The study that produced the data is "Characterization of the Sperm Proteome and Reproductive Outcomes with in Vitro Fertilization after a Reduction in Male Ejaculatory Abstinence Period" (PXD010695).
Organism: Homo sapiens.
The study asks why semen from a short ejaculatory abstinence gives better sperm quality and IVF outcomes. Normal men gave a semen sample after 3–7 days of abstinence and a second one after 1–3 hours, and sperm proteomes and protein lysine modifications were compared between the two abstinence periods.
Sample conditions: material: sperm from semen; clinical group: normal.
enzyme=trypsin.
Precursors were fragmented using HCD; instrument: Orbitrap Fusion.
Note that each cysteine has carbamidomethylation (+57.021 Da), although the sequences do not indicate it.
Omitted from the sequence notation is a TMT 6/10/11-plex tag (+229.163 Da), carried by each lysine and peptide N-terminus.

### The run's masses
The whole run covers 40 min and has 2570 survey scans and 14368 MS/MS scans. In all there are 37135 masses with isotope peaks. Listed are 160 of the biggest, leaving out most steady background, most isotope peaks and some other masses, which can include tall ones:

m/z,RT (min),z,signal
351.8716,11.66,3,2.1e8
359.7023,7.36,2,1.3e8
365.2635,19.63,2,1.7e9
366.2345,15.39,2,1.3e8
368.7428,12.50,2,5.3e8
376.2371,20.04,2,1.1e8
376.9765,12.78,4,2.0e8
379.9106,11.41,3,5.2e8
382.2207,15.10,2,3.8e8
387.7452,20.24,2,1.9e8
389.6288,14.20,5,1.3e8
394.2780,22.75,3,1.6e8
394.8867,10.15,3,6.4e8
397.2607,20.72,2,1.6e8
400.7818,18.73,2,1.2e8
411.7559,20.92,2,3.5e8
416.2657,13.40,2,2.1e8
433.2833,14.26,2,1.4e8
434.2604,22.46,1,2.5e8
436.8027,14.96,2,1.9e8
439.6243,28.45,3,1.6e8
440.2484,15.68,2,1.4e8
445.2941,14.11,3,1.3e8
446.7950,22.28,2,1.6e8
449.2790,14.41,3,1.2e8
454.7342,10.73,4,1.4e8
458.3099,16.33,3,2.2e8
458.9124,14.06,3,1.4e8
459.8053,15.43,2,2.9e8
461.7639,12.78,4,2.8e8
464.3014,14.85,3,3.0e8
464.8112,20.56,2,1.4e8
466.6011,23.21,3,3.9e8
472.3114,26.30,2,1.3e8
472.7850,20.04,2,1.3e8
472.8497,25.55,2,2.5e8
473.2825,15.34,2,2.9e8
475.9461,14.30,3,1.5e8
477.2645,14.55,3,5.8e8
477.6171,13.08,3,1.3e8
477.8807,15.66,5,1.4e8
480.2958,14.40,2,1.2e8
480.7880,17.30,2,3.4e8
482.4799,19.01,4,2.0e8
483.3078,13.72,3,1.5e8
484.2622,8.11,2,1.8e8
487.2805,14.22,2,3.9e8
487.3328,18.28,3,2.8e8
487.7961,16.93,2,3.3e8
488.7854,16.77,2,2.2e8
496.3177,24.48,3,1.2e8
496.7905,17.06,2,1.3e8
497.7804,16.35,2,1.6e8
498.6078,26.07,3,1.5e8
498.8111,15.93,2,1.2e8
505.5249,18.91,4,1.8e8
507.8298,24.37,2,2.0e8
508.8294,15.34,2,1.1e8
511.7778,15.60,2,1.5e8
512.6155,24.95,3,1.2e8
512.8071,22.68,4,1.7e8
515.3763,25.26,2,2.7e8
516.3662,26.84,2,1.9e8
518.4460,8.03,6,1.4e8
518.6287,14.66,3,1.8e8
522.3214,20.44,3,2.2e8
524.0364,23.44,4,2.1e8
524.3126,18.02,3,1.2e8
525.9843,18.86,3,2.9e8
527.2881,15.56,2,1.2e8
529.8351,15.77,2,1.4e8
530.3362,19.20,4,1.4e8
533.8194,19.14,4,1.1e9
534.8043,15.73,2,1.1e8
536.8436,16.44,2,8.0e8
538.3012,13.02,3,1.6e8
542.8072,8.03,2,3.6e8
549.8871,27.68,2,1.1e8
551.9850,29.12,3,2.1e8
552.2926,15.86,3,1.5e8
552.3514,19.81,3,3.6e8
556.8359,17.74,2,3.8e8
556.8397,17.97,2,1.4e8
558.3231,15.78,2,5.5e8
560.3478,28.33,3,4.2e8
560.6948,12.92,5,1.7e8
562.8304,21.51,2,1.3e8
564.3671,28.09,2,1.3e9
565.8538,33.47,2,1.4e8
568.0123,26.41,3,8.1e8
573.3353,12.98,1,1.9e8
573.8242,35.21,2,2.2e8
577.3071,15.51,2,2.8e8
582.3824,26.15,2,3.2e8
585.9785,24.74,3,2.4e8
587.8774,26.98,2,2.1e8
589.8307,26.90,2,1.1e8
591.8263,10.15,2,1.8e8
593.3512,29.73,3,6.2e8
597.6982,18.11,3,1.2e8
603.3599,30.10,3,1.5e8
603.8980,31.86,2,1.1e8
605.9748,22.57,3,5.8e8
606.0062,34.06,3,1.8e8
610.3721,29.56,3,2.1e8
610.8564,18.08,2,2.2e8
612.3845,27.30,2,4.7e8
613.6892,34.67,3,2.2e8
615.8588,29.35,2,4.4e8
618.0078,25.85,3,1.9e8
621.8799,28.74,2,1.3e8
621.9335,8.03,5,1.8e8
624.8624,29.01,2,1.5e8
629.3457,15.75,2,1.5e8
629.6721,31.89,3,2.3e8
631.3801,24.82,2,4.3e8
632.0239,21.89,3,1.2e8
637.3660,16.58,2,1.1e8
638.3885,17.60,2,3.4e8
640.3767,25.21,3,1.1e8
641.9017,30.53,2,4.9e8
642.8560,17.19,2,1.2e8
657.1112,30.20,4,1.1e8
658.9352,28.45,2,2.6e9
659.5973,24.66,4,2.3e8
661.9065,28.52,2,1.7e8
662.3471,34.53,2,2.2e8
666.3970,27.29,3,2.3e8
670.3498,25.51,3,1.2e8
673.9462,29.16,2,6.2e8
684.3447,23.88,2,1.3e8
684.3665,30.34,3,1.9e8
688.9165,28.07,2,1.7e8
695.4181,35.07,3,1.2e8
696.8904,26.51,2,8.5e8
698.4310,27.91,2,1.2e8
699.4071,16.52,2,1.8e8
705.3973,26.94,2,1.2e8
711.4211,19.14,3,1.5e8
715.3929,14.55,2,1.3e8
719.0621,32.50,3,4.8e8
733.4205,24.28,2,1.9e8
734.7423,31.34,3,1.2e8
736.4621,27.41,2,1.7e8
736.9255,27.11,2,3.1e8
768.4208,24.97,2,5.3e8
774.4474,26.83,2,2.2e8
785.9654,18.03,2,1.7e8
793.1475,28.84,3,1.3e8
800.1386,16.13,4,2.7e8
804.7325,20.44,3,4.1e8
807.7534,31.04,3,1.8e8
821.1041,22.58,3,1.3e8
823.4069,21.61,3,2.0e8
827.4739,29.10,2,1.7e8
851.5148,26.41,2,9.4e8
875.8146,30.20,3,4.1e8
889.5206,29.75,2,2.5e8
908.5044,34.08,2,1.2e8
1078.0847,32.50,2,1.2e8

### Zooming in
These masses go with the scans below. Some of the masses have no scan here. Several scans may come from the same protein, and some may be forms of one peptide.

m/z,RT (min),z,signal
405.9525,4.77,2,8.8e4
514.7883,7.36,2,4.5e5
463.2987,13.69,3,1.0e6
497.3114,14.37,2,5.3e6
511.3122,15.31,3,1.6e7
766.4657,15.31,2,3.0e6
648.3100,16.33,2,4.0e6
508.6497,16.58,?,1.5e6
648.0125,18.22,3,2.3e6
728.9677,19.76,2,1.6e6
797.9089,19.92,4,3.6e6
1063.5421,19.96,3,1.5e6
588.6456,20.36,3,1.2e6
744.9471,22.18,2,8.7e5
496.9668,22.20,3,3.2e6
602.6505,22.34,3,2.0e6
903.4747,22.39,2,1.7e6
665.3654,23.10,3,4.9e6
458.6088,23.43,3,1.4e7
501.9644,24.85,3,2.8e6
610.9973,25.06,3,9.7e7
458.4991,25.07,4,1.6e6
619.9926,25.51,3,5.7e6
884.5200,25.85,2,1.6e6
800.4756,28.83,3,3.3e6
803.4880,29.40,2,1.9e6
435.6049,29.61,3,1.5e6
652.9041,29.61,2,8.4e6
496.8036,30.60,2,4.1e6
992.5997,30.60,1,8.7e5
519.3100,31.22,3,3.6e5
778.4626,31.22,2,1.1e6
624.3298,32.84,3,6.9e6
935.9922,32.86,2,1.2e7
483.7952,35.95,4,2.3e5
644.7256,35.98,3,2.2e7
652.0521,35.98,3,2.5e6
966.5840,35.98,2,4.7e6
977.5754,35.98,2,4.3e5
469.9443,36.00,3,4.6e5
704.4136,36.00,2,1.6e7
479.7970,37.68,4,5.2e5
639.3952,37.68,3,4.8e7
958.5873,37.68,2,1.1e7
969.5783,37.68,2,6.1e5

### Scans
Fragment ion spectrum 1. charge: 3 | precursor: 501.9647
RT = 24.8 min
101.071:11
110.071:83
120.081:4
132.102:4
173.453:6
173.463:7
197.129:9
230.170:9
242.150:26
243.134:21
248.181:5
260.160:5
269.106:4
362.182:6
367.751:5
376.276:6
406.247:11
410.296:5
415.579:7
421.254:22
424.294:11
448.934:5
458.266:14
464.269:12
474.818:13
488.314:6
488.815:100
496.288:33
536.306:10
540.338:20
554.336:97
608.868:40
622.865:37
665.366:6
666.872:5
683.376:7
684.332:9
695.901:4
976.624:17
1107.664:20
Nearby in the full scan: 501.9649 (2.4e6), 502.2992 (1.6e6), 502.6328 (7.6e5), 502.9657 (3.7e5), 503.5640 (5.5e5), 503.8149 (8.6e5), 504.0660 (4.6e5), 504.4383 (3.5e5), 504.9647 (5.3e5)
Ions assigned:
132.102 → y1+ +L
260.160 → y2+ +Q
367.751 → b2++ +KF
424.294 → b3++ +L
976.624 → b4+ +E
488.815 → b4++
1107.664 → b5+ +M
554.336 → b5++
622.865 → b6++ +H
242.150 → y2-H2O+
243.134 → y2-NH3+
496.288 → prec-NH3+++
269.106 → int(MH)
101.071 → immonium Q
110.071 → immonium H
120.081 → immonium F
230.170 → cleaved tag
Proposed sequence: KFLEMHQL
How sure: 99%

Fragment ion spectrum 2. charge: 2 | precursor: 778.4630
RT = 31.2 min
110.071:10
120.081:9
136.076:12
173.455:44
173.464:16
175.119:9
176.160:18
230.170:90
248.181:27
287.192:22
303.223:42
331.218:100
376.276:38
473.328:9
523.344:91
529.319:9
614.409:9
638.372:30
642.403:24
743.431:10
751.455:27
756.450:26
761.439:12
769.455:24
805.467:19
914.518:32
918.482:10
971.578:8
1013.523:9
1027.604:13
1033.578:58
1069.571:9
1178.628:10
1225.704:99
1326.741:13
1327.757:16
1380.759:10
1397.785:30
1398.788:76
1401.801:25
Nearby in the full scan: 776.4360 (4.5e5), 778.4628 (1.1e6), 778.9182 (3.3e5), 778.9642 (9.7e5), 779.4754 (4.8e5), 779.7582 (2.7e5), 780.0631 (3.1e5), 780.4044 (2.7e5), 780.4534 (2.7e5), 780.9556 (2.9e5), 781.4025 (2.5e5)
Ions assigned:
376.276 → y1+ +K
523.344 → y2+ +F
638.372 → y3+ +D
751.455 → y4+ +L
914.518 → y5+ +Y
1027.604 → y6+ +L
1225.704 → y8+ +PT
331.218 → b1+ +T
529.319 → b3+ +PT
642.403 → b4+ +L
805.467 → b5+ +Y
1033.578 → b7+ +LD
303.223 → a1+
614.409 → a4+
769.455 → prec-H2O++
120.081 → immonium F
136.076 → immonium Y
230.170 → cleaved tag
Proposed sequence: TPTLYLDFK
How sure: 99%

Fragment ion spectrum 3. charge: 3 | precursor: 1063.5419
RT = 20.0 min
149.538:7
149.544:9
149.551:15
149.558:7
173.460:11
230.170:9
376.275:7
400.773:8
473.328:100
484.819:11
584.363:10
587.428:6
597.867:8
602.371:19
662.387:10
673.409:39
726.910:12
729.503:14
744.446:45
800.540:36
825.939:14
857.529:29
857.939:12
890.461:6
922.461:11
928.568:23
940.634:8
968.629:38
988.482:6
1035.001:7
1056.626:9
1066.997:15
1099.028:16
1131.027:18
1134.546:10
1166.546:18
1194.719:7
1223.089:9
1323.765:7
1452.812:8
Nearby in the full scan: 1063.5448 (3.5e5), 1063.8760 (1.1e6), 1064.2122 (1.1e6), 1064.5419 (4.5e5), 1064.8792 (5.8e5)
Ions assigned:
376.275 → y1+ +K
473.328 → y2+ +P
602.371 → y3+ +E
673.409 → y4+ +A
744.446 → y5+ +A
857.529 → y6+ +L
928.568 → y7+ +A
1056.626 → y8+ +Q
587.428 → b1+ +K
729.503 → b3+ +AA
800.540 → b4+ +A
400.773 → b4++
968.629 → b6+ +PA
484.819 → b6++
1194.719 → b8+ +PE
597.867 → b8++
1323.765 → b9+ +E
662.387 → b9++
1452.812 → b10+ +E
726.910 → b10++
857.939 → b12++ +M[Oxidation]D
922.461 → b13++ +E
1066.997 → b15++ +CE
1131.027 → b16++ +Q
1166.546 → b17++ +A
1223.089 → b18++ +L
584.363 → y3-H2O+
940.634 → a6+
230.170 → cleaved tag
Proposed sequence: KAAAPAPEEEM[Oxidation]DECEQALAAEPK
How sure: 99%

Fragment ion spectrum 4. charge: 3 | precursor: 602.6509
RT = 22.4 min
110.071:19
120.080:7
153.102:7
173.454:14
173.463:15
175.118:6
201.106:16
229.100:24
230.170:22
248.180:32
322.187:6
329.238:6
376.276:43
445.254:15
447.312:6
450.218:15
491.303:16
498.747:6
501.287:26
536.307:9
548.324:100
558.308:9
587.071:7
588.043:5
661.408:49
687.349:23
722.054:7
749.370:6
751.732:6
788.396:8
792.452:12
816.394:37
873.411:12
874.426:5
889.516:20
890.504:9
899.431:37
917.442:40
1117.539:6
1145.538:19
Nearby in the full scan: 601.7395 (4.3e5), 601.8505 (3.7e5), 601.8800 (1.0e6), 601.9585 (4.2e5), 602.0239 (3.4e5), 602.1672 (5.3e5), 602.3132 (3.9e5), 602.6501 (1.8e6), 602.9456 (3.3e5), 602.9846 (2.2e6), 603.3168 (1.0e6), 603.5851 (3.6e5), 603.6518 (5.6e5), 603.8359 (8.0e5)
Ions assigned:
376.276 → y1+ +K
491.303 → y2+ +D
548.324 → y3+ +G
661.408 → y4+ +I
792.452 → y5+ +M
445.254 → y6++ +P
329.238 → b1+ +V
501.287 → b3+ +GN[Deamidated]
558.308 → b4+ +G
687.349 → b5+ +E
816.394 → b6+ +E
917.442 → b7+ +T
1145.538 → b9+ +PM
899.431 → b7-H2O+
788.396 → a6+
1117.539 → a9+
201.106 → int(PM-CO)
229.100 → int(PM)
230.170 → cleaved tag
Proposed sequence: VGN[Deamidated]GEETPMIGDK
How sure: 98%

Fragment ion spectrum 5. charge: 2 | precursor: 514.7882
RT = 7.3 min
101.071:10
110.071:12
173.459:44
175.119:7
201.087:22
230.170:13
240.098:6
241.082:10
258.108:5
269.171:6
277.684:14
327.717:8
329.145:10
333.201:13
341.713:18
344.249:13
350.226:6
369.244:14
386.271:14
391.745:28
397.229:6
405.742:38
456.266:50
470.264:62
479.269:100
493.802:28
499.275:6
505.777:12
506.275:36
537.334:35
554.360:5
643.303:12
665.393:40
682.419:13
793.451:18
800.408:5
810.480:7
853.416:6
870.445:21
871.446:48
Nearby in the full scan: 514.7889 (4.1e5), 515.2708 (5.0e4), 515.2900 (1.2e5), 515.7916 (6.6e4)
Ions assigned:
643.303 → y6+
386.271 → b1+ +R
554.360 → b3+ +PA
682.419 → b4+ +Q
341.713 → b4++
810.480 → b5+ +Q
405.742 → b5++
470.264 → b6++ +E
201.087 → y2-H2O+
329.145 → y3-H2O+
537.334 → b3-NH3+
665.393 → b4-NH3+
333.201 → b4-NH3++
793.451 → b5-NH3+
397.229 → b5-NH3++
506.275 → prec-NH3++
240.098 → int(QE-H2O)
258.108 → int(QE)
101.071 → immonium Q
230.170 → cleaved tag
Proposed sequence: RPAQQEA
How sure: 98%

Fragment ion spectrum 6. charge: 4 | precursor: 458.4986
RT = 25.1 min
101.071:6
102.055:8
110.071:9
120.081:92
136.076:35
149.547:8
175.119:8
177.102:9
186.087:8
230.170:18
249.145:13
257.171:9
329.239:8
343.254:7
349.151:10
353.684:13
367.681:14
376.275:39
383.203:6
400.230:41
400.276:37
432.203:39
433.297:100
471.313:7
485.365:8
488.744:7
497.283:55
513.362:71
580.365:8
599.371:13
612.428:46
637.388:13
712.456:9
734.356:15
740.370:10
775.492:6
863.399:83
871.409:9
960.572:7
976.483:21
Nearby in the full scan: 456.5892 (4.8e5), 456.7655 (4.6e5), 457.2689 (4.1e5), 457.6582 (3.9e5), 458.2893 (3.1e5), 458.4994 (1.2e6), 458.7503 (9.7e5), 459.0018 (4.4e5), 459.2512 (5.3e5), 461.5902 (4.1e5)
Ions assigned:
175.119 → y1+ +R
400.230 → y4+ +PGA
497.283 → y5+ +P
249.145 → y5++
740.370 → y7+ +NE
871.409 → y8+ +M
329.239 → b1+ +V
400.276 → b2+ +A
513.362 → b3+ +L
612.428 → b4+ +V
775.492 → b5+ +Y
960.572 → b7+ +GQ
383.203 → y4-NH3+
485.365 → a3+
349.151 → int(YGQ)
101.071 → immonium Q
102.055 → immonium E
136.076 → immonium Y
230.170 → cleaved tag
Proposed sequence: VALVYGQMNEPPGAR
How sure: 99%

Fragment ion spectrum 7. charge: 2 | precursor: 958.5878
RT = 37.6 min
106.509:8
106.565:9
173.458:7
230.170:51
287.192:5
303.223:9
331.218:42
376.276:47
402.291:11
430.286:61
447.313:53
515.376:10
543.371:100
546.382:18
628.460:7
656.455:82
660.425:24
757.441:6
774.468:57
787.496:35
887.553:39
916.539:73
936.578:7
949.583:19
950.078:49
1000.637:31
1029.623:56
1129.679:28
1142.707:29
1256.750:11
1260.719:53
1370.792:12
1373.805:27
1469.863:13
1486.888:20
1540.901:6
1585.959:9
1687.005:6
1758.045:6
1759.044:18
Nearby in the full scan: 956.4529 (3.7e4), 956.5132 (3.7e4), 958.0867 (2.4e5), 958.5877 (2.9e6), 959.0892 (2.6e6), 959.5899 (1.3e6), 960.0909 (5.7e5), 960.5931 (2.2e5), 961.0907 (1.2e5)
Ions assigned:
376.276 → y1+ +K
447.313 → y2+ +A
546.382 → y3+ +V
660.425 → y4+ +N
774.468 → y5+ +N
887.553 → y6+ +I
1000.637 → y7+ +L
1129.679 → y8+ +E
1260.719 → y9+ +M
1373.805 → y10+ +I
1486.888 → y11+ +L
1585.959 → y12+ +V
331.218 → b1+ +T
430.286 → b2+ +V
543.371 → b3+ +L
656.455 → b4+ +I
787.496 → b5+ +M
916.539 → b6+ +E
1029.623 → b7+ +L
1142.707 → b8+ +I
1256.750 → b9+ +N
1370.792 → b10+ +N
1469.863 → b11+ +V
1540.901 → b12+ +A
757.441 → y5-NH3+
303.223 → a1+
402.291 → a2+
515.376 → a3+
628.460 → a4+
949.583 → prec-H2O++
950.078 → prec-NH3++
230.170 → cleaved tag
Proposed sequence: TVLIMELINNVAK
How sure: 99%

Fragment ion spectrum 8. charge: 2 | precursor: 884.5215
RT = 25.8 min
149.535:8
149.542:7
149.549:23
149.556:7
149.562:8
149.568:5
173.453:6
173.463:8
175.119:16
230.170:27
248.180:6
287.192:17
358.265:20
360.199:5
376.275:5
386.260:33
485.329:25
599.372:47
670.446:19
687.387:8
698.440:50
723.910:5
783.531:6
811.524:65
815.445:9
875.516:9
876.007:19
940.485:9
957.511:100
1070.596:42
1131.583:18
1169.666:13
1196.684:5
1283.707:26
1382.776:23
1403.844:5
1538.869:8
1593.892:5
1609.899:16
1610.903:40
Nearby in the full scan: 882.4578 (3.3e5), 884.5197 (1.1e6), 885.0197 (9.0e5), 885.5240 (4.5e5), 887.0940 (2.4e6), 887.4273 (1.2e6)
Ions assigned:
175.119 → y1+ +R
360.199 → y3+ +GQ
957.511 → y10+
1070.596 → y11+ +L
1169.666 → y12+ +V
1283.707 → y13+ +N
1382.776 → y14+ +V
287.192 → b1+ +G
386.260 → b2+ +V
485.329 → b3+ +V
599.372 → b4+ +N
698.440 → b5+ +V
811.524 → b6+ +L
1196.684 → b11+
940.485 → y10-NH3+
358.265 → a2+
670.446 → a5+
783.531 → a6+
875.516 → prec-H2O++
876.007 → prec-NH3++
230.170 → cleaved tag
Proposed sequence: GVVNVLPGSGSLVGQR
How sure: 99%

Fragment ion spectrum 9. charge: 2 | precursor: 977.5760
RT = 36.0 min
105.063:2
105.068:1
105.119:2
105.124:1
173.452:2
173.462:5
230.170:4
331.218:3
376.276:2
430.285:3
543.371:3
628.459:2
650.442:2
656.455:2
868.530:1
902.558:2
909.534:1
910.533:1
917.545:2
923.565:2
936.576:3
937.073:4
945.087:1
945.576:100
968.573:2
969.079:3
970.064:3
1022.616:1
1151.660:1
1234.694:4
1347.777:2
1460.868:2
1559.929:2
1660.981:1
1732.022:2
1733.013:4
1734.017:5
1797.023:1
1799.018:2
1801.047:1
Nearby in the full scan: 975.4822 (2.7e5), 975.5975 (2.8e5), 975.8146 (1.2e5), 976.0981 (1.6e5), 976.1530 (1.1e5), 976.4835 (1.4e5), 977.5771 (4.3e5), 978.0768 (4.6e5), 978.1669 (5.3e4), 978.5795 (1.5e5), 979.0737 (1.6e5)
Ions assigned: nothing assigned
Proposed sequence: unknown

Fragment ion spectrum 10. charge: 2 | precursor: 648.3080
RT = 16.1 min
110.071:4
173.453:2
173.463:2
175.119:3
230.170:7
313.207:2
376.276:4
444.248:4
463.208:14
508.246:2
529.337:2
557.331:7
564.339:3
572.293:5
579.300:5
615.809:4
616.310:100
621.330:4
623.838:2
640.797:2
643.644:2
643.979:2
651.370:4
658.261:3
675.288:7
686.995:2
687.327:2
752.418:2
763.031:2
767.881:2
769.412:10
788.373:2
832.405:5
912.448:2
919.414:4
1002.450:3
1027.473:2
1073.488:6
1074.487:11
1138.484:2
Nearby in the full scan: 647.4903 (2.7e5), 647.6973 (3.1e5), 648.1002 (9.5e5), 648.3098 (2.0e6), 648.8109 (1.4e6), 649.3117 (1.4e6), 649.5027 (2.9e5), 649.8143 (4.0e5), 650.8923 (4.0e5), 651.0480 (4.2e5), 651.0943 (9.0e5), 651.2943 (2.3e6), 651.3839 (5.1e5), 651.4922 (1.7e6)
Ions assigned:
175.119 → y1+ +R
463.208 → y3+ +CQ
675.288 → y5+ +PD
788.373 → y6+ +I
919.414 → y7+ +M
508.246 → b2+ +M[Oxidation]M
621.330 → b3+ +I
658.261 → y5-NH3+
444.248 → b2-CH4SO+
557.331 → b3-CH4SO+
769.412 → b5-CH4SO+
616.310 → prec-CH4SO++
230.170 → cleaved tag
Proposed sequence: M[Oxidation]MIPDCQR
How sure: 95%

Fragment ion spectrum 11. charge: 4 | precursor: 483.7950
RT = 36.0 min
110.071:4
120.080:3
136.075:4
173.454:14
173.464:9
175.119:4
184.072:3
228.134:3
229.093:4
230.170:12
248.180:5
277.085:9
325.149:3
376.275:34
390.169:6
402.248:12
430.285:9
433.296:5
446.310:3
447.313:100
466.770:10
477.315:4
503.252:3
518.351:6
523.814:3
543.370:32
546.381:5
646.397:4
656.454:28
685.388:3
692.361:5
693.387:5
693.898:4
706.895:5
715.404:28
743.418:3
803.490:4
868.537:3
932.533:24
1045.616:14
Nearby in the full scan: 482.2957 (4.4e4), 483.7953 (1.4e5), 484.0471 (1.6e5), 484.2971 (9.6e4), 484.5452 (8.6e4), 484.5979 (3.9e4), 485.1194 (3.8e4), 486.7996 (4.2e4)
Against scan 7, the neutral mass is about 15.99 Da heavier. The peaks in common include scan 7's b2+, b3+, b4+, y1+, y2+ and y3+. Moved by the same mass: scan 7's b5+ to 803.490, b6+ to 932.533, b7+ to 1045.616.
Ions assigned:
376.275 → y1+ +K
447.313 → y2+ +A
546.381 → y3+ +V
430.285 → b2+ +TV
543.370 → b3+ +L
656.454 → b4+ +I
803.490 → b5+ +M[Oxidation]
932.533 → b6+ +E
1045.616 → b7+ +L
868.537 → b6-CH4SO+
228.134 → int(IN)
229.093 → int(NN)
277.085 → int(M[Oxidation]E)
390.169 → int(IM[Oxidation]E)
503.252 → int(LIM[Oxidation]E)
230.170 → cleaved tag
Proposed sequence: TVLIM[Oxidation]ELINNVAK
How sure: 99%

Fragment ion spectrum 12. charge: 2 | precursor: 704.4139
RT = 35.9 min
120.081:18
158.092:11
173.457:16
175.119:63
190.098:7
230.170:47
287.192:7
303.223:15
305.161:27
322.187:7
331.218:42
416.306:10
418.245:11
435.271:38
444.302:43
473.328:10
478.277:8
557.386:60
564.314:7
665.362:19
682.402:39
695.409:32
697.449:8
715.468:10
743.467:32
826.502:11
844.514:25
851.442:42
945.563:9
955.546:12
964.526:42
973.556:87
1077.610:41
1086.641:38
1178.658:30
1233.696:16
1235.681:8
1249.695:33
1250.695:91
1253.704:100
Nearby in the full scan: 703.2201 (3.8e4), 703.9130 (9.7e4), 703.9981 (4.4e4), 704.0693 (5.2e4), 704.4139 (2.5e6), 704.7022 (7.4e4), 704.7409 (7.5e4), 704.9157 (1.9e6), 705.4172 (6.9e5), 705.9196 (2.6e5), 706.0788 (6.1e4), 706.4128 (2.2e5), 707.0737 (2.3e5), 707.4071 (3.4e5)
Ions assigned:
175.119 → y1+ +R
322.187 → y2+ +F
435.271 → y3+ +L
564.314 → y4+ +E
665.362 → y5+ +T
851.442 → y6+ +W
964.526 → y7+ +L
1077.610 → y8+ +L
331.218 → b1+ +T
444.302 → b2+ +L
557.386 → b3+ +L
743.467 → b4+ +W
844.514 → b5+ +T
973.556 → b6+ +E
1086.641 → b7+ +L
158.092 → y1-NH3+
305.161 → y2-NH3+
418.245 → y3-NH3+
826.502 → b5-H2O+
955.546 → b6-H2O+
303.223 → a1+
416.306 → a2+
715.468 → a4+
945.563 → a6+
695.409 → prec-H2O++
120.081 → immonium F
230.170 → cleaved tag
Proposed sequence: TLLWTELFR
How sure: 99%

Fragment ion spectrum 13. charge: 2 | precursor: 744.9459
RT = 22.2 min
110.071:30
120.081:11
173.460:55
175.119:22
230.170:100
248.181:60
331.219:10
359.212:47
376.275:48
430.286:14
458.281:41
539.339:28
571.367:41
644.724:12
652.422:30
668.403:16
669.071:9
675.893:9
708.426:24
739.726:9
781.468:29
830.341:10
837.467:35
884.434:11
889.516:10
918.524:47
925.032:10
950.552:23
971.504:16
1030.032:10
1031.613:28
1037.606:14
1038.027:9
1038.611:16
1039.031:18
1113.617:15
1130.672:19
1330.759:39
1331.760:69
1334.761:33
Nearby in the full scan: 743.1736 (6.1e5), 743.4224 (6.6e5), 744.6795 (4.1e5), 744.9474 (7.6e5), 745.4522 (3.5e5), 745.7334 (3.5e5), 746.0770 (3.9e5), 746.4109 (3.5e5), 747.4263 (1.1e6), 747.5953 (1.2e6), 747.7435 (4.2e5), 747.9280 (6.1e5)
Ions assigned:
376.275 → y1+ +K
539.339 → y2+ +Y
652.422 → y3+ +L
781.468 → y4+ +E
918.524 → y5+ +H
1031.613 → y6+ +L
1130.672 → y7+ +V
359.212 → b1+ +E
458.281 → b2+ +V
571.367 → b3+ +L
708.426 → b4+ +H
837.467 → b5+ +E
950.552 → b6+ +L
1113.617 → b7+ +Y
331.219 → a1+
430.286 → a2+
110.071 → immonium H
230.170 → cleaved tag
Proposed sequence: EVLHELYK
How sure: 99%

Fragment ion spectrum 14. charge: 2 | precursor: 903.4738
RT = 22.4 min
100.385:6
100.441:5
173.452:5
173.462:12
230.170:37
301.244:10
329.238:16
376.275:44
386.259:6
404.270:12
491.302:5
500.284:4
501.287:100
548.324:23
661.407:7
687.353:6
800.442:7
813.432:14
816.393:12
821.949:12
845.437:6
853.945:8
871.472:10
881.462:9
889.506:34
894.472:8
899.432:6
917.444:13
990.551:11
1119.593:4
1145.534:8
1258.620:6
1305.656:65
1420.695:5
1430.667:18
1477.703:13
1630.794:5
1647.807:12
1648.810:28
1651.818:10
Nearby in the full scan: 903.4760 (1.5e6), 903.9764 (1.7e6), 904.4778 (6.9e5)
The same neutral mass as scan 4, in a different charge state and at about the same time. Shared peaks include that scan's b5+, b6+, b7+, b9+, y1+, y2+, y3+ and y4+.
Ions assigned:
376.275 → y1+ +K
491.302 → y2+ +D
548.324 → y3+ +G
661.407 → y4+ +I
889.506 → y6+ +PM
990.551 → y7+ +T
1119.593 → y8+ +E
1305.656 → y10+ +GE
1420.695 → y11+ +N[Deamidated]
1477.703 → y12+ +G
329.238 → b1+ +V
386.259 → b2+ +G
501.287 → b3+ +N[Deamidated]
687.353 → b5+ +GE
816.393 → b6+ +E
917.444 → b7+ +T
1145.534 → b9+ +PM
1258.620 → b10+ +I
1430.667 → b12+ +GD
899.432 → b7-H2O+
301.244 → a1+
894.472 → prec-H2O++
230.170 → cleaved tag
Proposed sequence: VGN[Deamidated]GEETPMIGDK
How sure: 99%

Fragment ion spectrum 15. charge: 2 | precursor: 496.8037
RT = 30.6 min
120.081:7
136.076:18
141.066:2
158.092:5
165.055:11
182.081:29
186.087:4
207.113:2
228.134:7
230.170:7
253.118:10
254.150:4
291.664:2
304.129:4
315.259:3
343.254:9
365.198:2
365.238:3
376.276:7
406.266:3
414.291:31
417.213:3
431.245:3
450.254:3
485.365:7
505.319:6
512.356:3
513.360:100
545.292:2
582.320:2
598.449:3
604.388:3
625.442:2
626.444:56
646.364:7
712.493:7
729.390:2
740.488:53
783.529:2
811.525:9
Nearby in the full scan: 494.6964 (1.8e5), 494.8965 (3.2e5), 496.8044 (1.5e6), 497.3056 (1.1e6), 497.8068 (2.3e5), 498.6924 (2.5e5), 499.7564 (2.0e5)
Ions assigned:
182.081 → y1+ +Y
253.118 → y2+ +A
343.254 → b1+ +I
414.291 → b2+ +A
513.360 → b3+ +V
626.444 → b4+ +L
740.488 → b5+ +N
811.525 → b6+ +A
315.259 → a1+
485.365 → a3+
598.449 → a4+
712.493 → a5+
783.529 → a6+
158.092 → int(NA-CO)
186.087 → int(NA)
228.134 → int(LN)
136.076 → immonium Y
230.170 → cleaved tag
Proposed sequence: IAVLNAY
How sure: 99%

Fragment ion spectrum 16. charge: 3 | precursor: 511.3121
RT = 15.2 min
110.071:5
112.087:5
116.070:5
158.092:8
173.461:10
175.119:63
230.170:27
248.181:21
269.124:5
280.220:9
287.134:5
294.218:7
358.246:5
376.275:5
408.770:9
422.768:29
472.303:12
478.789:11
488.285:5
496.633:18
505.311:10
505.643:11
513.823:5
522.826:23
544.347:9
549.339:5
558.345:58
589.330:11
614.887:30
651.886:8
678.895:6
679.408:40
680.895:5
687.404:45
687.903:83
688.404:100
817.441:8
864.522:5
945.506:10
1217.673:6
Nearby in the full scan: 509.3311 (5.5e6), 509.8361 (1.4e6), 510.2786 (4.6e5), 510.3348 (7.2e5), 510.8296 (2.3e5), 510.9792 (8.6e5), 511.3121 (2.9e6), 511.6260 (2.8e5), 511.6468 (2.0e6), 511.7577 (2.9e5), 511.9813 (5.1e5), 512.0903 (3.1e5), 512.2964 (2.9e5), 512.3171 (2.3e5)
Ions assigned:
175.119 → y1+ +R
488.285 → y4+ +AIE
589.330 → y5+ +T
688.404 → y6+ +V
817.441 → y7+ +E
945.506 → y8+ +Q
294.218 → b1++ +K
358.246 → b2++ +Q
422.768 → b3++ +E
472.303 → b4++ +V
522.826 → b5++ +T
558.345 → b6++ +A
614.887 → b7++ +I
679.408 → b8++ +E
158.092 → y1-NH3+
287.134 → y2-NH3+
513.823 → b5-H2O++
549.339 → b6-H2O++
505.311 → prec-H2O+++
112.087 → immonium R-NH3
230.170 → cleaved tag
505.643 → prec-H2O+++ iso1
Proposed sequence: KQEVTAIER
How sure: 99%

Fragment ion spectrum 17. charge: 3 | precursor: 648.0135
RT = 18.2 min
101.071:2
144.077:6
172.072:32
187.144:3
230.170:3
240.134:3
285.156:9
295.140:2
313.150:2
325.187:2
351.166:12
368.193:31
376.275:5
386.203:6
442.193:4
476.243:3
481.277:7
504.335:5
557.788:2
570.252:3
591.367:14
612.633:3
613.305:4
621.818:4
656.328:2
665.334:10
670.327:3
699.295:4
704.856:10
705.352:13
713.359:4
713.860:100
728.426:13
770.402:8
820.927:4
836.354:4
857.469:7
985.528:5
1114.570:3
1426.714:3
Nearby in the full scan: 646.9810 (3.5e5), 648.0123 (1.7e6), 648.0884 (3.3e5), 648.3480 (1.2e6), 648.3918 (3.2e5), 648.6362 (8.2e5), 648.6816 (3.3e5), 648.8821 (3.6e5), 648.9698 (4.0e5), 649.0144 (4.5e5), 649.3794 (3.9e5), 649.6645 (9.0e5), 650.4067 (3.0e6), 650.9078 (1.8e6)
Ions assigned: nothing assigned
Proposed sequence: not identified

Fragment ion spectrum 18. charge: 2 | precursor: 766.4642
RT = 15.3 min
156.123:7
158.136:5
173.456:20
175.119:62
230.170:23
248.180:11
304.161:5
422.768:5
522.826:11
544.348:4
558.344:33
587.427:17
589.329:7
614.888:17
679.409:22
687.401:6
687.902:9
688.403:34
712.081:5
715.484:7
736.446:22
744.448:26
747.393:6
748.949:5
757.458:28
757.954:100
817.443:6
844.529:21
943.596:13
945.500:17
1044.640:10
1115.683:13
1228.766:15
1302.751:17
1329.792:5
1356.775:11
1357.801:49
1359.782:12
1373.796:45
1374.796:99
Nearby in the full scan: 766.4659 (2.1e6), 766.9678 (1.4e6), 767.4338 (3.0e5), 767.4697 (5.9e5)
Same neutral mass as scan 16, in a different charge state and at about the same time. The peaks in common include scan 16's b6++, b7++, b8++, y1+, y5+, y6+, y7+ and y8+.
Ions assigned:
175.119 → y1+ +R
304.161 → y2+ +E
589.329 → y5+ +TAI
688.403 → y6+ +V
817.443 → y7+ +E
945.500 → y8+ +Q
587.427 → b1+ +K
715.484 → b2+ +Q
844.529 → b3+ +E
943.596 → b4+ +V
1044.640 → b5+ +T
522.826 → b5++
1115.683 → b6+ +A
558.344 → b6++
1228.766 → b7+ +I
614.888 → b7++
1357.801 → b8+ +E
679.409 → b8++
757.458 → prec-H2O++
757.954 → prec-NH3++
230.170 → cleaved tag
Proposed sequence: KQEVTAIER
How sure: 99%

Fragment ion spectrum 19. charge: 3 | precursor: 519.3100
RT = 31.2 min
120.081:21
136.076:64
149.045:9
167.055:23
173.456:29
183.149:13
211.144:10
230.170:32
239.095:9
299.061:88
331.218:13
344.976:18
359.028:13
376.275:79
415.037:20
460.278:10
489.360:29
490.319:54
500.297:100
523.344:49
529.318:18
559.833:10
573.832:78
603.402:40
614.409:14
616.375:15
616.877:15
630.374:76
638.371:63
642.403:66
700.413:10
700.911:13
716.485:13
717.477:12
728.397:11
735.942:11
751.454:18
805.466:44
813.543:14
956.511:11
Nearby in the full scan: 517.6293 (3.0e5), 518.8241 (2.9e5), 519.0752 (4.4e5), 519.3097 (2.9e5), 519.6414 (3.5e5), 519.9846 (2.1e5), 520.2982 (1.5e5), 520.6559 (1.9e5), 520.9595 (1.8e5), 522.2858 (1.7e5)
The same neutral mass as scan 2, at another charge and at about the same time. Recurring here: scan 2's b1+, b3+, b4+, b5+, y1+, y2+, y3+ and y4+.
Ions assigned:
376.275 → y1+ +K
523.344 → y2+ +F
638.371 → y3+ +D
751.454 → y4+ +L
331.218 → b1+ +T
529.318 → b3+ +PT
642.403 → b4+ +L
805.466 → b5+ +Y
614.409 → a4+
120.081 → immonium F
136.076 → immonium Y
230.170 → cleaved tag
Proposed sequence: TPTLYLDFK
How sure: 99%

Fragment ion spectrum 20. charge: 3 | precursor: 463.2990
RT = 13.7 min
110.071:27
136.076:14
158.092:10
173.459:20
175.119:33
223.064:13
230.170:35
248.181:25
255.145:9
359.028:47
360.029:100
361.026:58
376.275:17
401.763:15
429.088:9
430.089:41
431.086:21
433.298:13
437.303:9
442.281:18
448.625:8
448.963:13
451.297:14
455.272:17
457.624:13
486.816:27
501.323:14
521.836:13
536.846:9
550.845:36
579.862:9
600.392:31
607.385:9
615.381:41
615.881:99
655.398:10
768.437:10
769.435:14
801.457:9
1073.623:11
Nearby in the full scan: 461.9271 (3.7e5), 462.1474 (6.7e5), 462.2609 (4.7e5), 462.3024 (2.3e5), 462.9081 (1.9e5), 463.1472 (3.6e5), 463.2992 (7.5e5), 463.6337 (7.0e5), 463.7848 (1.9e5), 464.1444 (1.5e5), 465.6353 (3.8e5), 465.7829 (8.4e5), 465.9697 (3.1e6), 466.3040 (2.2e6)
Ions assigned:
175.119 → y1+ +R
801.457 → y7+
401.763 → b3++ +KTN
451.297 → b4++ +V
486.816 → b5++ +A
550.845 → b6++ +Q
607.385 → b7++ +I
158.092 → y1-NH3+
457.624 → prec-NH3+++
230.170 → cleaved tag
Proposed sequence: KTNVAQIR
How sure: 99%

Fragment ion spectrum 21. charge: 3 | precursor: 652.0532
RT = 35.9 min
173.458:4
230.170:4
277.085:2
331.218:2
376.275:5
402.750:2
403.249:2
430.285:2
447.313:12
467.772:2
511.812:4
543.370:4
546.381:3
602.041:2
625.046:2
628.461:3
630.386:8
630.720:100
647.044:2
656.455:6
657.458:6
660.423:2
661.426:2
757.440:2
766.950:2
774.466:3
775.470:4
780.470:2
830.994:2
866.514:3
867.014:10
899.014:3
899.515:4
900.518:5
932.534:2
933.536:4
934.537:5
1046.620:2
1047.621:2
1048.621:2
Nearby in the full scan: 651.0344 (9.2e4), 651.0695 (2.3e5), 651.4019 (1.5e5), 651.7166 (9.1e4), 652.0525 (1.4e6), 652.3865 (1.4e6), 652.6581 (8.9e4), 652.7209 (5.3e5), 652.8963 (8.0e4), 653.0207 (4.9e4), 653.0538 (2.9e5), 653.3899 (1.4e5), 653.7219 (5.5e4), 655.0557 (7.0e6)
Ions assigned: nothing assigned
Proposed sequence: unassigned

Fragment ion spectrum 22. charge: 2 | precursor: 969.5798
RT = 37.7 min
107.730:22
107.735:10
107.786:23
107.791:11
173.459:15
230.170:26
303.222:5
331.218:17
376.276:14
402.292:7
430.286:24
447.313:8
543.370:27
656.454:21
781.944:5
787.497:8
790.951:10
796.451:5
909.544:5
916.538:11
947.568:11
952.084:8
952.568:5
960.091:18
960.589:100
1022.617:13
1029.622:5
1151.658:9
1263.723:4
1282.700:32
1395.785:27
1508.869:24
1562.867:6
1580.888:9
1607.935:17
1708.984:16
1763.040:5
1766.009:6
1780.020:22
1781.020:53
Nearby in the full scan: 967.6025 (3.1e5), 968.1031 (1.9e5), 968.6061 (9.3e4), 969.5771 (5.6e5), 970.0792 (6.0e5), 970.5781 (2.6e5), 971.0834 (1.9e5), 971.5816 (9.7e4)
Ions assigned: nothing assigned
Proposed sequence: no reliable match

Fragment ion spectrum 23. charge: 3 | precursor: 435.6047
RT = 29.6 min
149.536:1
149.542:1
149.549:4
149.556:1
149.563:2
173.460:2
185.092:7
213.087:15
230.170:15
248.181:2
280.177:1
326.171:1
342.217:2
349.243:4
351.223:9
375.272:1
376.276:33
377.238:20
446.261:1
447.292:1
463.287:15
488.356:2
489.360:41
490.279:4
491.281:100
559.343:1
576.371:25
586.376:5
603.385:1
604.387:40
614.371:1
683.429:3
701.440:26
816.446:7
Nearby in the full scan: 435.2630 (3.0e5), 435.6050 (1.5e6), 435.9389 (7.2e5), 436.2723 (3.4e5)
Ions assigned:
376.276 → y1+ +K
489.360 → y2+ +L
604.387 → y3+ +D
701.440 → y4+ +P
351.223 → y4++
377.238 → b1+ +F
491.281 → b2+ +N
816.446 → b5+ +IPD
586.376 → y3-H2O+
683.429 → y4-H2O+
342.217 → y4-H2O++
349.243 → a1+
463.287 → a2+
576.371 → a3+
185.092 → int(PD-CO)
213.087 → int(PD)
326.171 → int(IPD)
230.170 → cleaved tag
Proposed sequence: FNIPDLK
How sure: 99%

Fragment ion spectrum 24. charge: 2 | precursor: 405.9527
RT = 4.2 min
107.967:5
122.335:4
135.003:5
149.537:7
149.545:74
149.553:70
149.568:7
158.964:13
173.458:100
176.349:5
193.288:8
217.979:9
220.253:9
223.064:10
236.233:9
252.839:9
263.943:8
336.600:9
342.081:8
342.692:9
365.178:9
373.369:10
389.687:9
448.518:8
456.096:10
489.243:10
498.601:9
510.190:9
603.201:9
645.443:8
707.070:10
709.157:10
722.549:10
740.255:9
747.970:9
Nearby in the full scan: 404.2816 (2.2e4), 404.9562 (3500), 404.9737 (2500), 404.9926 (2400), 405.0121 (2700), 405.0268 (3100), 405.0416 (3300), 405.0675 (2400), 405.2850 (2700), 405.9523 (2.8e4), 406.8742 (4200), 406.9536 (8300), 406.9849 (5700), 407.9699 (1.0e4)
Ions assigned: nothing assigned
Proposed sequence: no confident match

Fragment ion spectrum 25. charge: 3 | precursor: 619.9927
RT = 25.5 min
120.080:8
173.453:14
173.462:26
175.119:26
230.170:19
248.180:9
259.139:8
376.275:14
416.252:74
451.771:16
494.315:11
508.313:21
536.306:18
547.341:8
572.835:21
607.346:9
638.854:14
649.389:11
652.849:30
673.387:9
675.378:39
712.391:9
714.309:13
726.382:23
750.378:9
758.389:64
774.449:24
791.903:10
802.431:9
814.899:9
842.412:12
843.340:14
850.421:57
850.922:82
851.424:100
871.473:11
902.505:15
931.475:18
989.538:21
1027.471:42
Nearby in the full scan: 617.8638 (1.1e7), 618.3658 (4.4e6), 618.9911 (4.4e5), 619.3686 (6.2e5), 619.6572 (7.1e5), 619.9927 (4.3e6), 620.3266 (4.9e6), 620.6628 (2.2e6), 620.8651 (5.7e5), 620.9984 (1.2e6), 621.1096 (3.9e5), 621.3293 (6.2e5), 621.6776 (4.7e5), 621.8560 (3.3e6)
Ions assigned:
175.119 → y1+ +R
714.309 → y5+
843.340 → y6+ +E
1027.471 → y8+ +AI
750.378 → y10++ +KD
416.252 → b3++ +EKD
451.771 → b4++ +A
508.313 → b5++ +I
572.835 → b6++ +E
652.849 → b7++ +C
726.382 → b8++ +F
791.903 → b9++ +M
259.139 → y2-NH3+
120.080 → immonium F
230.170 → cleaved tag
Proposed sequence: EKDAIECFMTR
How sure: 99%

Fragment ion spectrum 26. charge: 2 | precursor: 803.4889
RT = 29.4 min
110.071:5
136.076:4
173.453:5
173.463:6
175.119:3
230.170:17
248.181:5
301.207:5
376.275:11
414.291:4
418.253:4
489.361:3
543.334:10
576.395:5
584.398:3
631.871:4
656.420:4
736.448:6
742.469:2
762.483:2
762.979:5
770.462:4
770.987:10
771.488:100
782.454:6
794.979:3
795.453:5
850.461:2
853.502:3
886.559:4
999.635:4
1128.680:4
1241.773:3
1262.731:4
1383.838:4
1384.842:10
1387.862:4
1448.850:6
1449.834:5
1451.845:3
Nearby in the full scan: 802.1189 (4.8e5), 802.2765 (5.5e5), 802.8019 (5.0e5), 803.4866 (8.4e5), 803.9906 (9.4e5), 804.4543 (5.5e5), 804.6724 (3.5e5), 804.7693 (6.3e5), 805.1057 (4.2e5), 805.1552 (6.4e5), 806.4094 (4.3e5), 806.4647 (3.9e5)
Ions assigned:
376.275 → y1+ +K
489.361 → y2+ +L
576.395 → y3+ +S
301.207 → b1+ +A
414.291 → b2+ +L
543.334 → b3+ +E
656.420 → b4+ +L
770.462 → b5+ +N
886.559 → y6-CH4SO+
999.635 → y7-CH4SO+
1128.680 → y8-CH4SO+
1241.773 → y9-CH4SO+
853.502 → b6-CH4SO+
742.469 → a5+
771.488 → prec-CH4SO++
794.979 → prec-NH3++
230.170 → cleaved tag
Proposed sequence: ALELNM[Oxidation]LSLK
How sure: 99%

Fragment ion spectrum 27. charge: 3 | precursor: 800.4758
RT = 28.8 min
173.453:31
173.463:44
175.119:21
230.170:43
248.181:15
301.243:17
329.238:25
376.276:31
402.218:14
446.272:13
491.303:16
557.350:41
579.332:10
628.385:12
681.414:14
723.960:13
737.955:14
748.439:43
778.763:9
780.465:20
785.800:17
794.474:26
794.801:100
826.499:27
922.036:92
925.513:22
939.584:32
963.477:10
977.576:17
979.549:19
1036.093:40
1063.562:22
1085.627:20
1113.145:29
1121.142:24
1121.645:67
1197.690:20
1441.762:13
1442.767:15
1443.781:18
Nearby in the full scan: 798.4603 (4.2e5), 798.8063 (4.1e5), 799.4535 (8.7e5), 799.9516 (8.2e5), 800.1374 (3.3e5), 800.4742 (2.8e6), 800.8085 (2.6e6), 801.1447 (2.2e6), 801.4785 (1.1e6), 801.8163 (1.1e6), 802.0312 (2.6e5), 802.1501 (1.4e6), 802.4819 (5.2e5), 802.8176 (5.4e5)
Ions assigned:
175.119 → y1+ +R
446.272 → y4+ +TLG
925.513 → y9+
979.549 → y17++
1036.093 → y18++ +L
329.238 → b1+ +V
579.332 → b3+ +LD[Cation:Na]
681.414 → b9++
737.955 → b10++ +I
977.576 → b15++
1113.145 → b18++ +TLG
301.243 → a1+
794.474 → prec-H2O+++
794.801 → prec-NH3+++
230.170 → cleaved tag
Proposed sequence: VLDSGAPIKIPVGPETLGR with a sodium ion in place of a proton (+21.982 Da); the site is not settled
How sure: 40%
Alternatives: another sequence or form 60%

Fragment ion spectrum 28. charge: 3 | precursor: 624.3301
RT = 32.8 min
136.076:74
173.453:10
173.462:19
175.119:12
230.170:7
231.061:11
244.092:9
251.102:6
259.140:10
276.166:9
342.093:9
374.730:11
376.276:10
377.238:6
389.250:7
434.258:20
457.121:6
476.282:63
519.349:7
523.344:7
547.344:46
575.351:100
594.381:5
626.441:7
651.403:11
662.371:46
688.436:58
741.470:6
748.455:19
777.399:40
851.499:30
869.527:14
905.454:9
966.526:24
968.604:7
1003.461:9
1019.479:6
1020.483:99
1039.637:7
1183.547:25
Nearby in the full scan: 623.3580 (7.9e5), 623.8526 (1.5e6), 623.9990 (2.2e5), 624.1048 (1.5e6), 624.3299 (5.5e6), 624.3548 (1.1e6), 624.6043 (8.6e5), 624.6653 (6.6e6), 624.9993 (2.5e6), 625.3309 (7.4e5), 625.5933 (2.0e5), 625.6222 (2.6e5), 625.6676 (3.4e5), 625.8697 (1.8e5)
Ions assigned:
175.119 → y1+ +R
276.166 → y2+ +T
389.250 → y3+ +L
476.282 → y4+ +S
575.351 → y5+ +V
688.436 → y6+ +L
851.499 → y7+ +Y
966.526 → y8+ +D
377.238 → b1+ +F
434.258 → b2+ +G
547.344 → b3+ +I
662.371 → b4+ +D
777.399 → b5+ +D
905.454 → b6+ +Q
1020.483 → b7+ +D
1183.547 → b8+ +Y
259.140 → y2-NH3+
1003.461 → b7-NH3+
519.349 → a3+
231.061 → int(DD)
244.092 → int(DQ)
136.076 → immonium Y
230.170 → cleaved tag
Proposed sequence: FGIDDQDYLVSLTR
How sure: 99%
Looks chimeric with: IIGLDQVAGM[Oxidation]SETALPGAFK, 4+, precursor 623.85. Ions: y1+ 376.276, y2+ 523.344, y3+ 594.381, b4+ 626.441, y4+ 651.403, b5+ 741.470, y5+ 748.455, b6+ 869.527, b8+ 1039.637

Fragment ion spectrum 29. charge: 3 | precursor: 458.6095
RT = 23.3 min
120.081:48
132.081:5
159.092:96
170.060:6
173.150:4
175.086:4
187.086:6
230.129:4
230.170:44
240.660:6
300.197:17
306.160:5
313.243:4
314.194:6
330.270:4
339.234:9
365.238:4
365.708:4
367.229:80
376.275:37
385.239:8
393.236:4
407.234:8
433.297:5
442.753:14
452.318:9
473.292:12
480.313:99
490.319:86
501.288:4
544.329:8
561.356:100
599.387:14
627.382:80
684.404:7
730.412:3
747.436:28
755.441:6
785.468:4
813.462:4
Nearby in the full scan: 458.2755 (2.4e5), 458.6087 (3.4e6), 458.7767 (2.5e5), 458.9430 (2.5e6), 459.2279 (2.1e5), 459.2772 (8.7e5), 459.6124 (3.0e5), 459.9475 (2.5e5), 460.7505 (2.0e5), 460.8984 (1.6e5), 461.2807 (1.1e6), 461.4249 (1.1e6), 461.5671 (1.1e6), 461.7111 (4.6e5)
Ions assigned:
376.275 → y1+ +K
490.319 → y2+ +N
561.356 → y3+ +A
747.436 → y4+ +W
367.229 → b1+ +H
480.313 → b2+ +L
240.660 → b2++
627.382 → b3+ +F
314.194 → b3++
813.462 → b4+ +W
407.234 → b4++
442.753 → b5++ +A
473.292 → y2-NH3+
544.329 → y3-NH3+
730.412 → y4-NH3+
365.708 → y4-NH3++
339.234 → a1+
452.318 → a2+
599.387 → a3+
785.468 → a4+
120.081 → immonium F
159.092 → immonium W
230.170 → cleaved tag
Proposed sequence: HLFWANK
How sure: 99%

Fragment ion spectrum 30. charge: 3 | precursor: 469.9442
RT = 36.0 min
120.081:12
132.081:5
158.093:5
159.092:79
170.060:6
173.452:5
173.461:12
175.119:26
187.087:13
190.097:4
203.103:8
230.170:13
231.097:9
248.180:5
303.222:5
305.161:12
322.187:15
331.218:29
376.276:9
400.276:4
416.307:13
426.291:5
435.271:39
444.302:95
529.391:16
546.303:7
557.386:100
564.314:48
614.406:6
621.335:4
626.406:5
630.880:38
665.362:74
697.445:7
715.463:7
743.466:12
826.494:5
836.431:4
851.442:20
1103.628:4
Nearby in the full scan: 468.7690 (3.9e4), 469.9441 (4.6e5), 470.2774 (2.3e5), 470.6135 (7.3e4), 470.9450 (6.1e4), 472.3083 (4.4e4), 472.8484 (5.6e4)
The same neutral mass as scan 12, at another charge and at about the same time. Recurring here: scan 12's b3+, b4+, y1+, y2+, y3+, y4+, y5+ and y6+.
Ions assigned:
175.119 → y1+ +R
322.187 → y2+ +F
435.271 → y3+ +L
564.314 → y4+ +E
665.362 → y5+ +T
851.442 → y6+ +W
331.218 → b1+ +T
444.302 → b2+ +L
557.386 → b3+ +L
743.466 → b4+ +W
158.093 → y1-NH3+
305.161 → y2-NH3+
546.303 → y4-H2O+
426.291 → b2-H2O+
303.222 → a1+
416.307 → a2+
529.391 → a3+
203.103 → int(TE-CO)
231.097 → int(TE)
120.081 → immonium F
159.092 → immonium W
230.170 → cleaved tag
Proposed sequence: TLLWTELFR
How sure: 99%

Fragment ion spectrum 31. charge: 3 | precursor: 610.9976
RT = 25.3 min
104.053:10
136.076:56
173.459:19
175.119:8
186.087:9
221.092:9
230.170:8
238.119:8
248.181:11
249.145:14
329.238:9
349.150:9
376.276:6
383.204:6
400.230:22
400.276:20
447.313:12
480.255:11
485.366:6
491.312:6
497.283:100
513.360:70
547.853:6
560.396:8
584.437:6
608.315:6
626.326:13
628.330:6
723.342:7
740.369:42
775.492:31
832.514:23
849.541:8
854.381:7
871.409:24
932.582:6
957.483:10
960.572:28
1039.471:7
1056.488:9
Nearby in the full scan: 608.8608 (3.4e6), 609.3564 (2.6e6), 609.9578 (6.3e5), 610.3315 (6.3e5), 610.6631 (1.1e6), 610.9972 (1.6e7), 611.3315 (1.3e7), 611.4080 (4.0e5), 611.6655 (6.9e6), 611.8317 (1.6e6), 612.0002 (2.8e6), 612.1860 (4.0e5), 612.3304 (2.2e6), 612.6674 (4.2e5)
Same neutral mass as scan 6, at another charge and at about the same time. Recurring here: scan 6's b5+, b7+, y1+, y4+, y5+, y5++, y7+ and y8+.
Ions assigned:
175.119 → y1+ +R
400.230 → y4+ +PGA
497.283 → y5+ +P
249.145 → y5++
626.326 → y6+ +E
740.369 → y7+ +N
871.409 → y8+ +M
1056.488 → y10+ +GQ
329.238 → b1+ +V
400.276 → b2+ +A
513.360 → b3+ +L
775.492 → b5+ +VY
832.514 → b6+ +G
960.572 → b7+ +Q
383.204 → y4-NH3+
480.255 → y5-NH3+
608.315 → y6-H2O+
723.342 → y7-NH3+
854.381 → y8-NH3+
1039.471 → y10-NH3+
485.366 → a3+
932.582 → a7+
186.087 → int(GQ)
221.092 → int(YG)
349.150 → int(YGQ)
104.053 → immonium M
136.076 → immonium Y
230.170 → cleaved tag
Proposed sequence: VALVYGQMNEPPGAR
How sure: 99%

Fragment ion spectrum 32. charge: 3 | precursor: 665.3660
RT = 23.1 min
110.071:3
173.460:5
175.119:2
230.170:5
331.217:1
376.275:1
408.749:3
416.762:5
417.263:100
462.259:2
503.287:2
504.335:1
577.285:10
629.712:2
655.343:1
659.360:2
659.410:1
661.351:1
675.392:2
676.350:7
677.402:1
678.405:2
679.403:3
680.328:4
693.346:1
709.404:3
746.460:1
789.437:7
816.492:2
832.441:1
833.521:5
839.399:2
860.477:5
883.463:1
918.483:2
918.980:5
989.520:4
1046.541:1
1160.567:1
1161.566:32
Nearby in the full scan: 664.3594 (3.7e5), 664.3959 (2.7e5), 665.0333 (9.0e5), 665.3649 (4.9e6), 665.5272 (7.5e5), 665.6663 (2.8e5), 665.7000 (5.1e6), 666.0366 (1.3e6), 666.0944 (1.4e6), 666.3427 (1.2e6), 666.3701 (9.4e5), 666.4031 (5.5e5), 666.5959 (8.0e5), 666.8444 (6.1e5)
Ions assigned:
175.119 → y1+ +R
833.521 → y5+
417.263 → y5++
503.287 → y7++ +GD
709.404 → y11++
832.441 → y13++ +MD
331.217 → b1+ +T
462.259 → b2+ +M
577.285 → b3+ +D
676.350 → b4+ +V
789.437 → b5+ +I
860.477 → b6+ +A
989.520 → b7+ +E
1046.541 → b8+ +G
1161.566 → b9+ +D
816.492 → y5-NH3+
408.749 → y5-NH3++
659.360 → prec-H2O+++
659.410 → int(PGFK)
230.170 → cleaved tag
Proposed sequence: TMDVIAEGDPGFKR
How sure: 99%

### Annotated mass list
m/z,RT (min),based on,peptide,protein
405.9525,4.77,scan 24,unlabelled,-
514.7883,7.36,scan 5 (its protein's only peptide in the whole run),RPAQQEA,CAB39 (rests on one peptide)
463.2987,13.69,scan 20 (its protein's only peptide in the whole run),KTNVAQIR,AMPD3 (rests on one peptide)
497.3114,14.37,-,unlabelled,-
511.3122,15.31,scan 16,KQEVTAIER,FAM114A2
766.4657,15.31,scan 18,KQEVTAIER,FAM114A2
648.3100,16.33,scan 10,M[Oxidation]MIPDCQR,TBCA
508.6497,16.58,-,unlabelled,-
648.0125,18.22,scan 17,unlabelled,-
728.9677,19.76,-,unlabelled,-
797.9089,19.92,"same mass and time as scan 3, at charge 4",KAAAPAPEEEM[Oxidation]DECEQALAAEPK,EEF1G
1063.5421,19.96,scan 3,KAAAPAPEEEM[Oxidation]DECEQALAAEPK,EEF1G
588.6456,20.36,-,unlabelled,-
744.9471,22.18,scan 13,EVLHELYK,ATP6V1C1
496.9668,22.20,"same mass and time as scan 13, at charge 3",EVLHELYK,ATP6V1C1
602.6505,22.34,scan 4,VGN[Deamidated]GEETPMIGDK,FKBP5
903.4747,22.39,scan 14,VGN[Deamidated]GEETPMIGDK,FKBP5
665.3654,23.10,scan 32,TMDVIAEGDPGFKR,FAM114A2
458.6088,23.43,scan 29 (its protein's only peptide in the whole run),HLFWANK,SPATA32 (rests on one peptide)
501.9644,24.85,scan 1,KFLEMHQL,PSAT1
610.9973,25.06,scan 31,VALVYGQMNEPPGAR,ATP5F1B
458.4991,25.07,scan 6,VALVYGQMNEPPGAR,ATP5F1B
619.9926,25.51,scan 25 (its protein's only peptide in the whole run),EKDAIECFMTR,ABHD17B (rests on one peptide)
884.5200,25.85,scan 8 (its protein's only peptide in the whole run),GVVNVLPGSGSLVGQR,ALDH1L1 (rests on one peptide)
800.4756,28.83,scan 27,VLDSGAPIKIPVGPETLGR + a sodium ion in place of a proton (+21.982 Da) (site open) (only a guess),"ATP5F1B, if the peptide is right"
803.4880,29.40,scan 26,ALELNM[Oxidation]LSLK,PSAT1
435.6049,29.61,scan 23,FNIPDLK,ATP6V1C1
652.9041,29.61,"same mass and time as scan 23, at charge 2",FNIPDLK,ATP6V1C1
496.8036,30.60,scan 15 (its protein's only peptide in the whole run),IAVLNAY,C10orf53 (rests on one peptide)
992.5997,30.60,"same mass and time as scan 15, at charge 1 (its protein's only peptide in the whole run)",IAVLNAY,C10orf53 (rests on one peptide)
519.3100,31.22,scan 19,TPTLYLDFK,PIR
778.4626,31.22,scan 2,TPTLYLDFK,PIR
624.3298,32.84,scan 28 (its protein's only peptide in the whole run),FGIDDQDYLVSLTR,PIP4K2C (rests on one peptide)
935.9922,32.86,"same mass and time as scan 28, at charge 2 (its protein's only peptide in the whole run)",FGIDDQDYLVSLTR,PIP4K2C (rests on one peptide)
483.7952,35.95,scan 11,TVLIM[Oxidation]ELINNVAK,ATP5F1B
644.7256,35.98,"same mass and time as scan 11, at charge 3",TVLIM[Oxidation]ELINNVAK,ATP5F1B
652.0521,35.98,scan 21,unlabelled,-
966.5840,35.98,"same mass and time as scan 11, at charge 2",TVLIM[Oxidation]ELINNVAK,ATP5F1B
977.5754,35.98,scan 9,unlabelled,-
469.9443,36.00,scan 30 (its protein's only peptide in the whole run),TLLWTELFR,NDUFS8 (rests on one peptide)
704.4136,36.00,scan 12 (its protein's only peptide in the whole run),TLLWTELFR,NDUFS8 (rests on one peptide)
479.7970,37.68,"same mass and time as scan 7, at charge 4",TVLIMELINNVAK,ATP5F1B
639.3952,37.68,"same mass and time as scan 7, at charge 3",TVLIMELINNVAK,ATP5F1B
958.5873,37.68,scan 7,TVLIMELINNVAK,ATP5F1B
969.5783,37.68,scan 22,unlabelled,-

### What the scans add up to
- Scans 1 and 26: 2 peptides of Phosphoserine aminotransferase (PSAT1, Q9Y617). These scans cover residues 324-333 and 363-370 of its 370 residues.
- Scans 6, 7, 11 and 31: 2 peptides of ATP synthase F(1) complex subunit beta, mitochondrial (ATP5F1B, P06576). These scans cover residues 213-225 and 265-279 of its 529 residues. Scan 27 may belong here too.
- Scans 13 and 23: 2 peptides of V-type proton ATPase subunit C 1 (ATP6V1C1, P21283). These scans cover residues 38-44 and 333-340 of its 382 residues.
- Scans 16, 18 and 32: 2 peptides of Protein FAM114A2 (FAM114A2, Q9NRY5). These scans cover residues 184-197 and 405-413 of its 505 residues.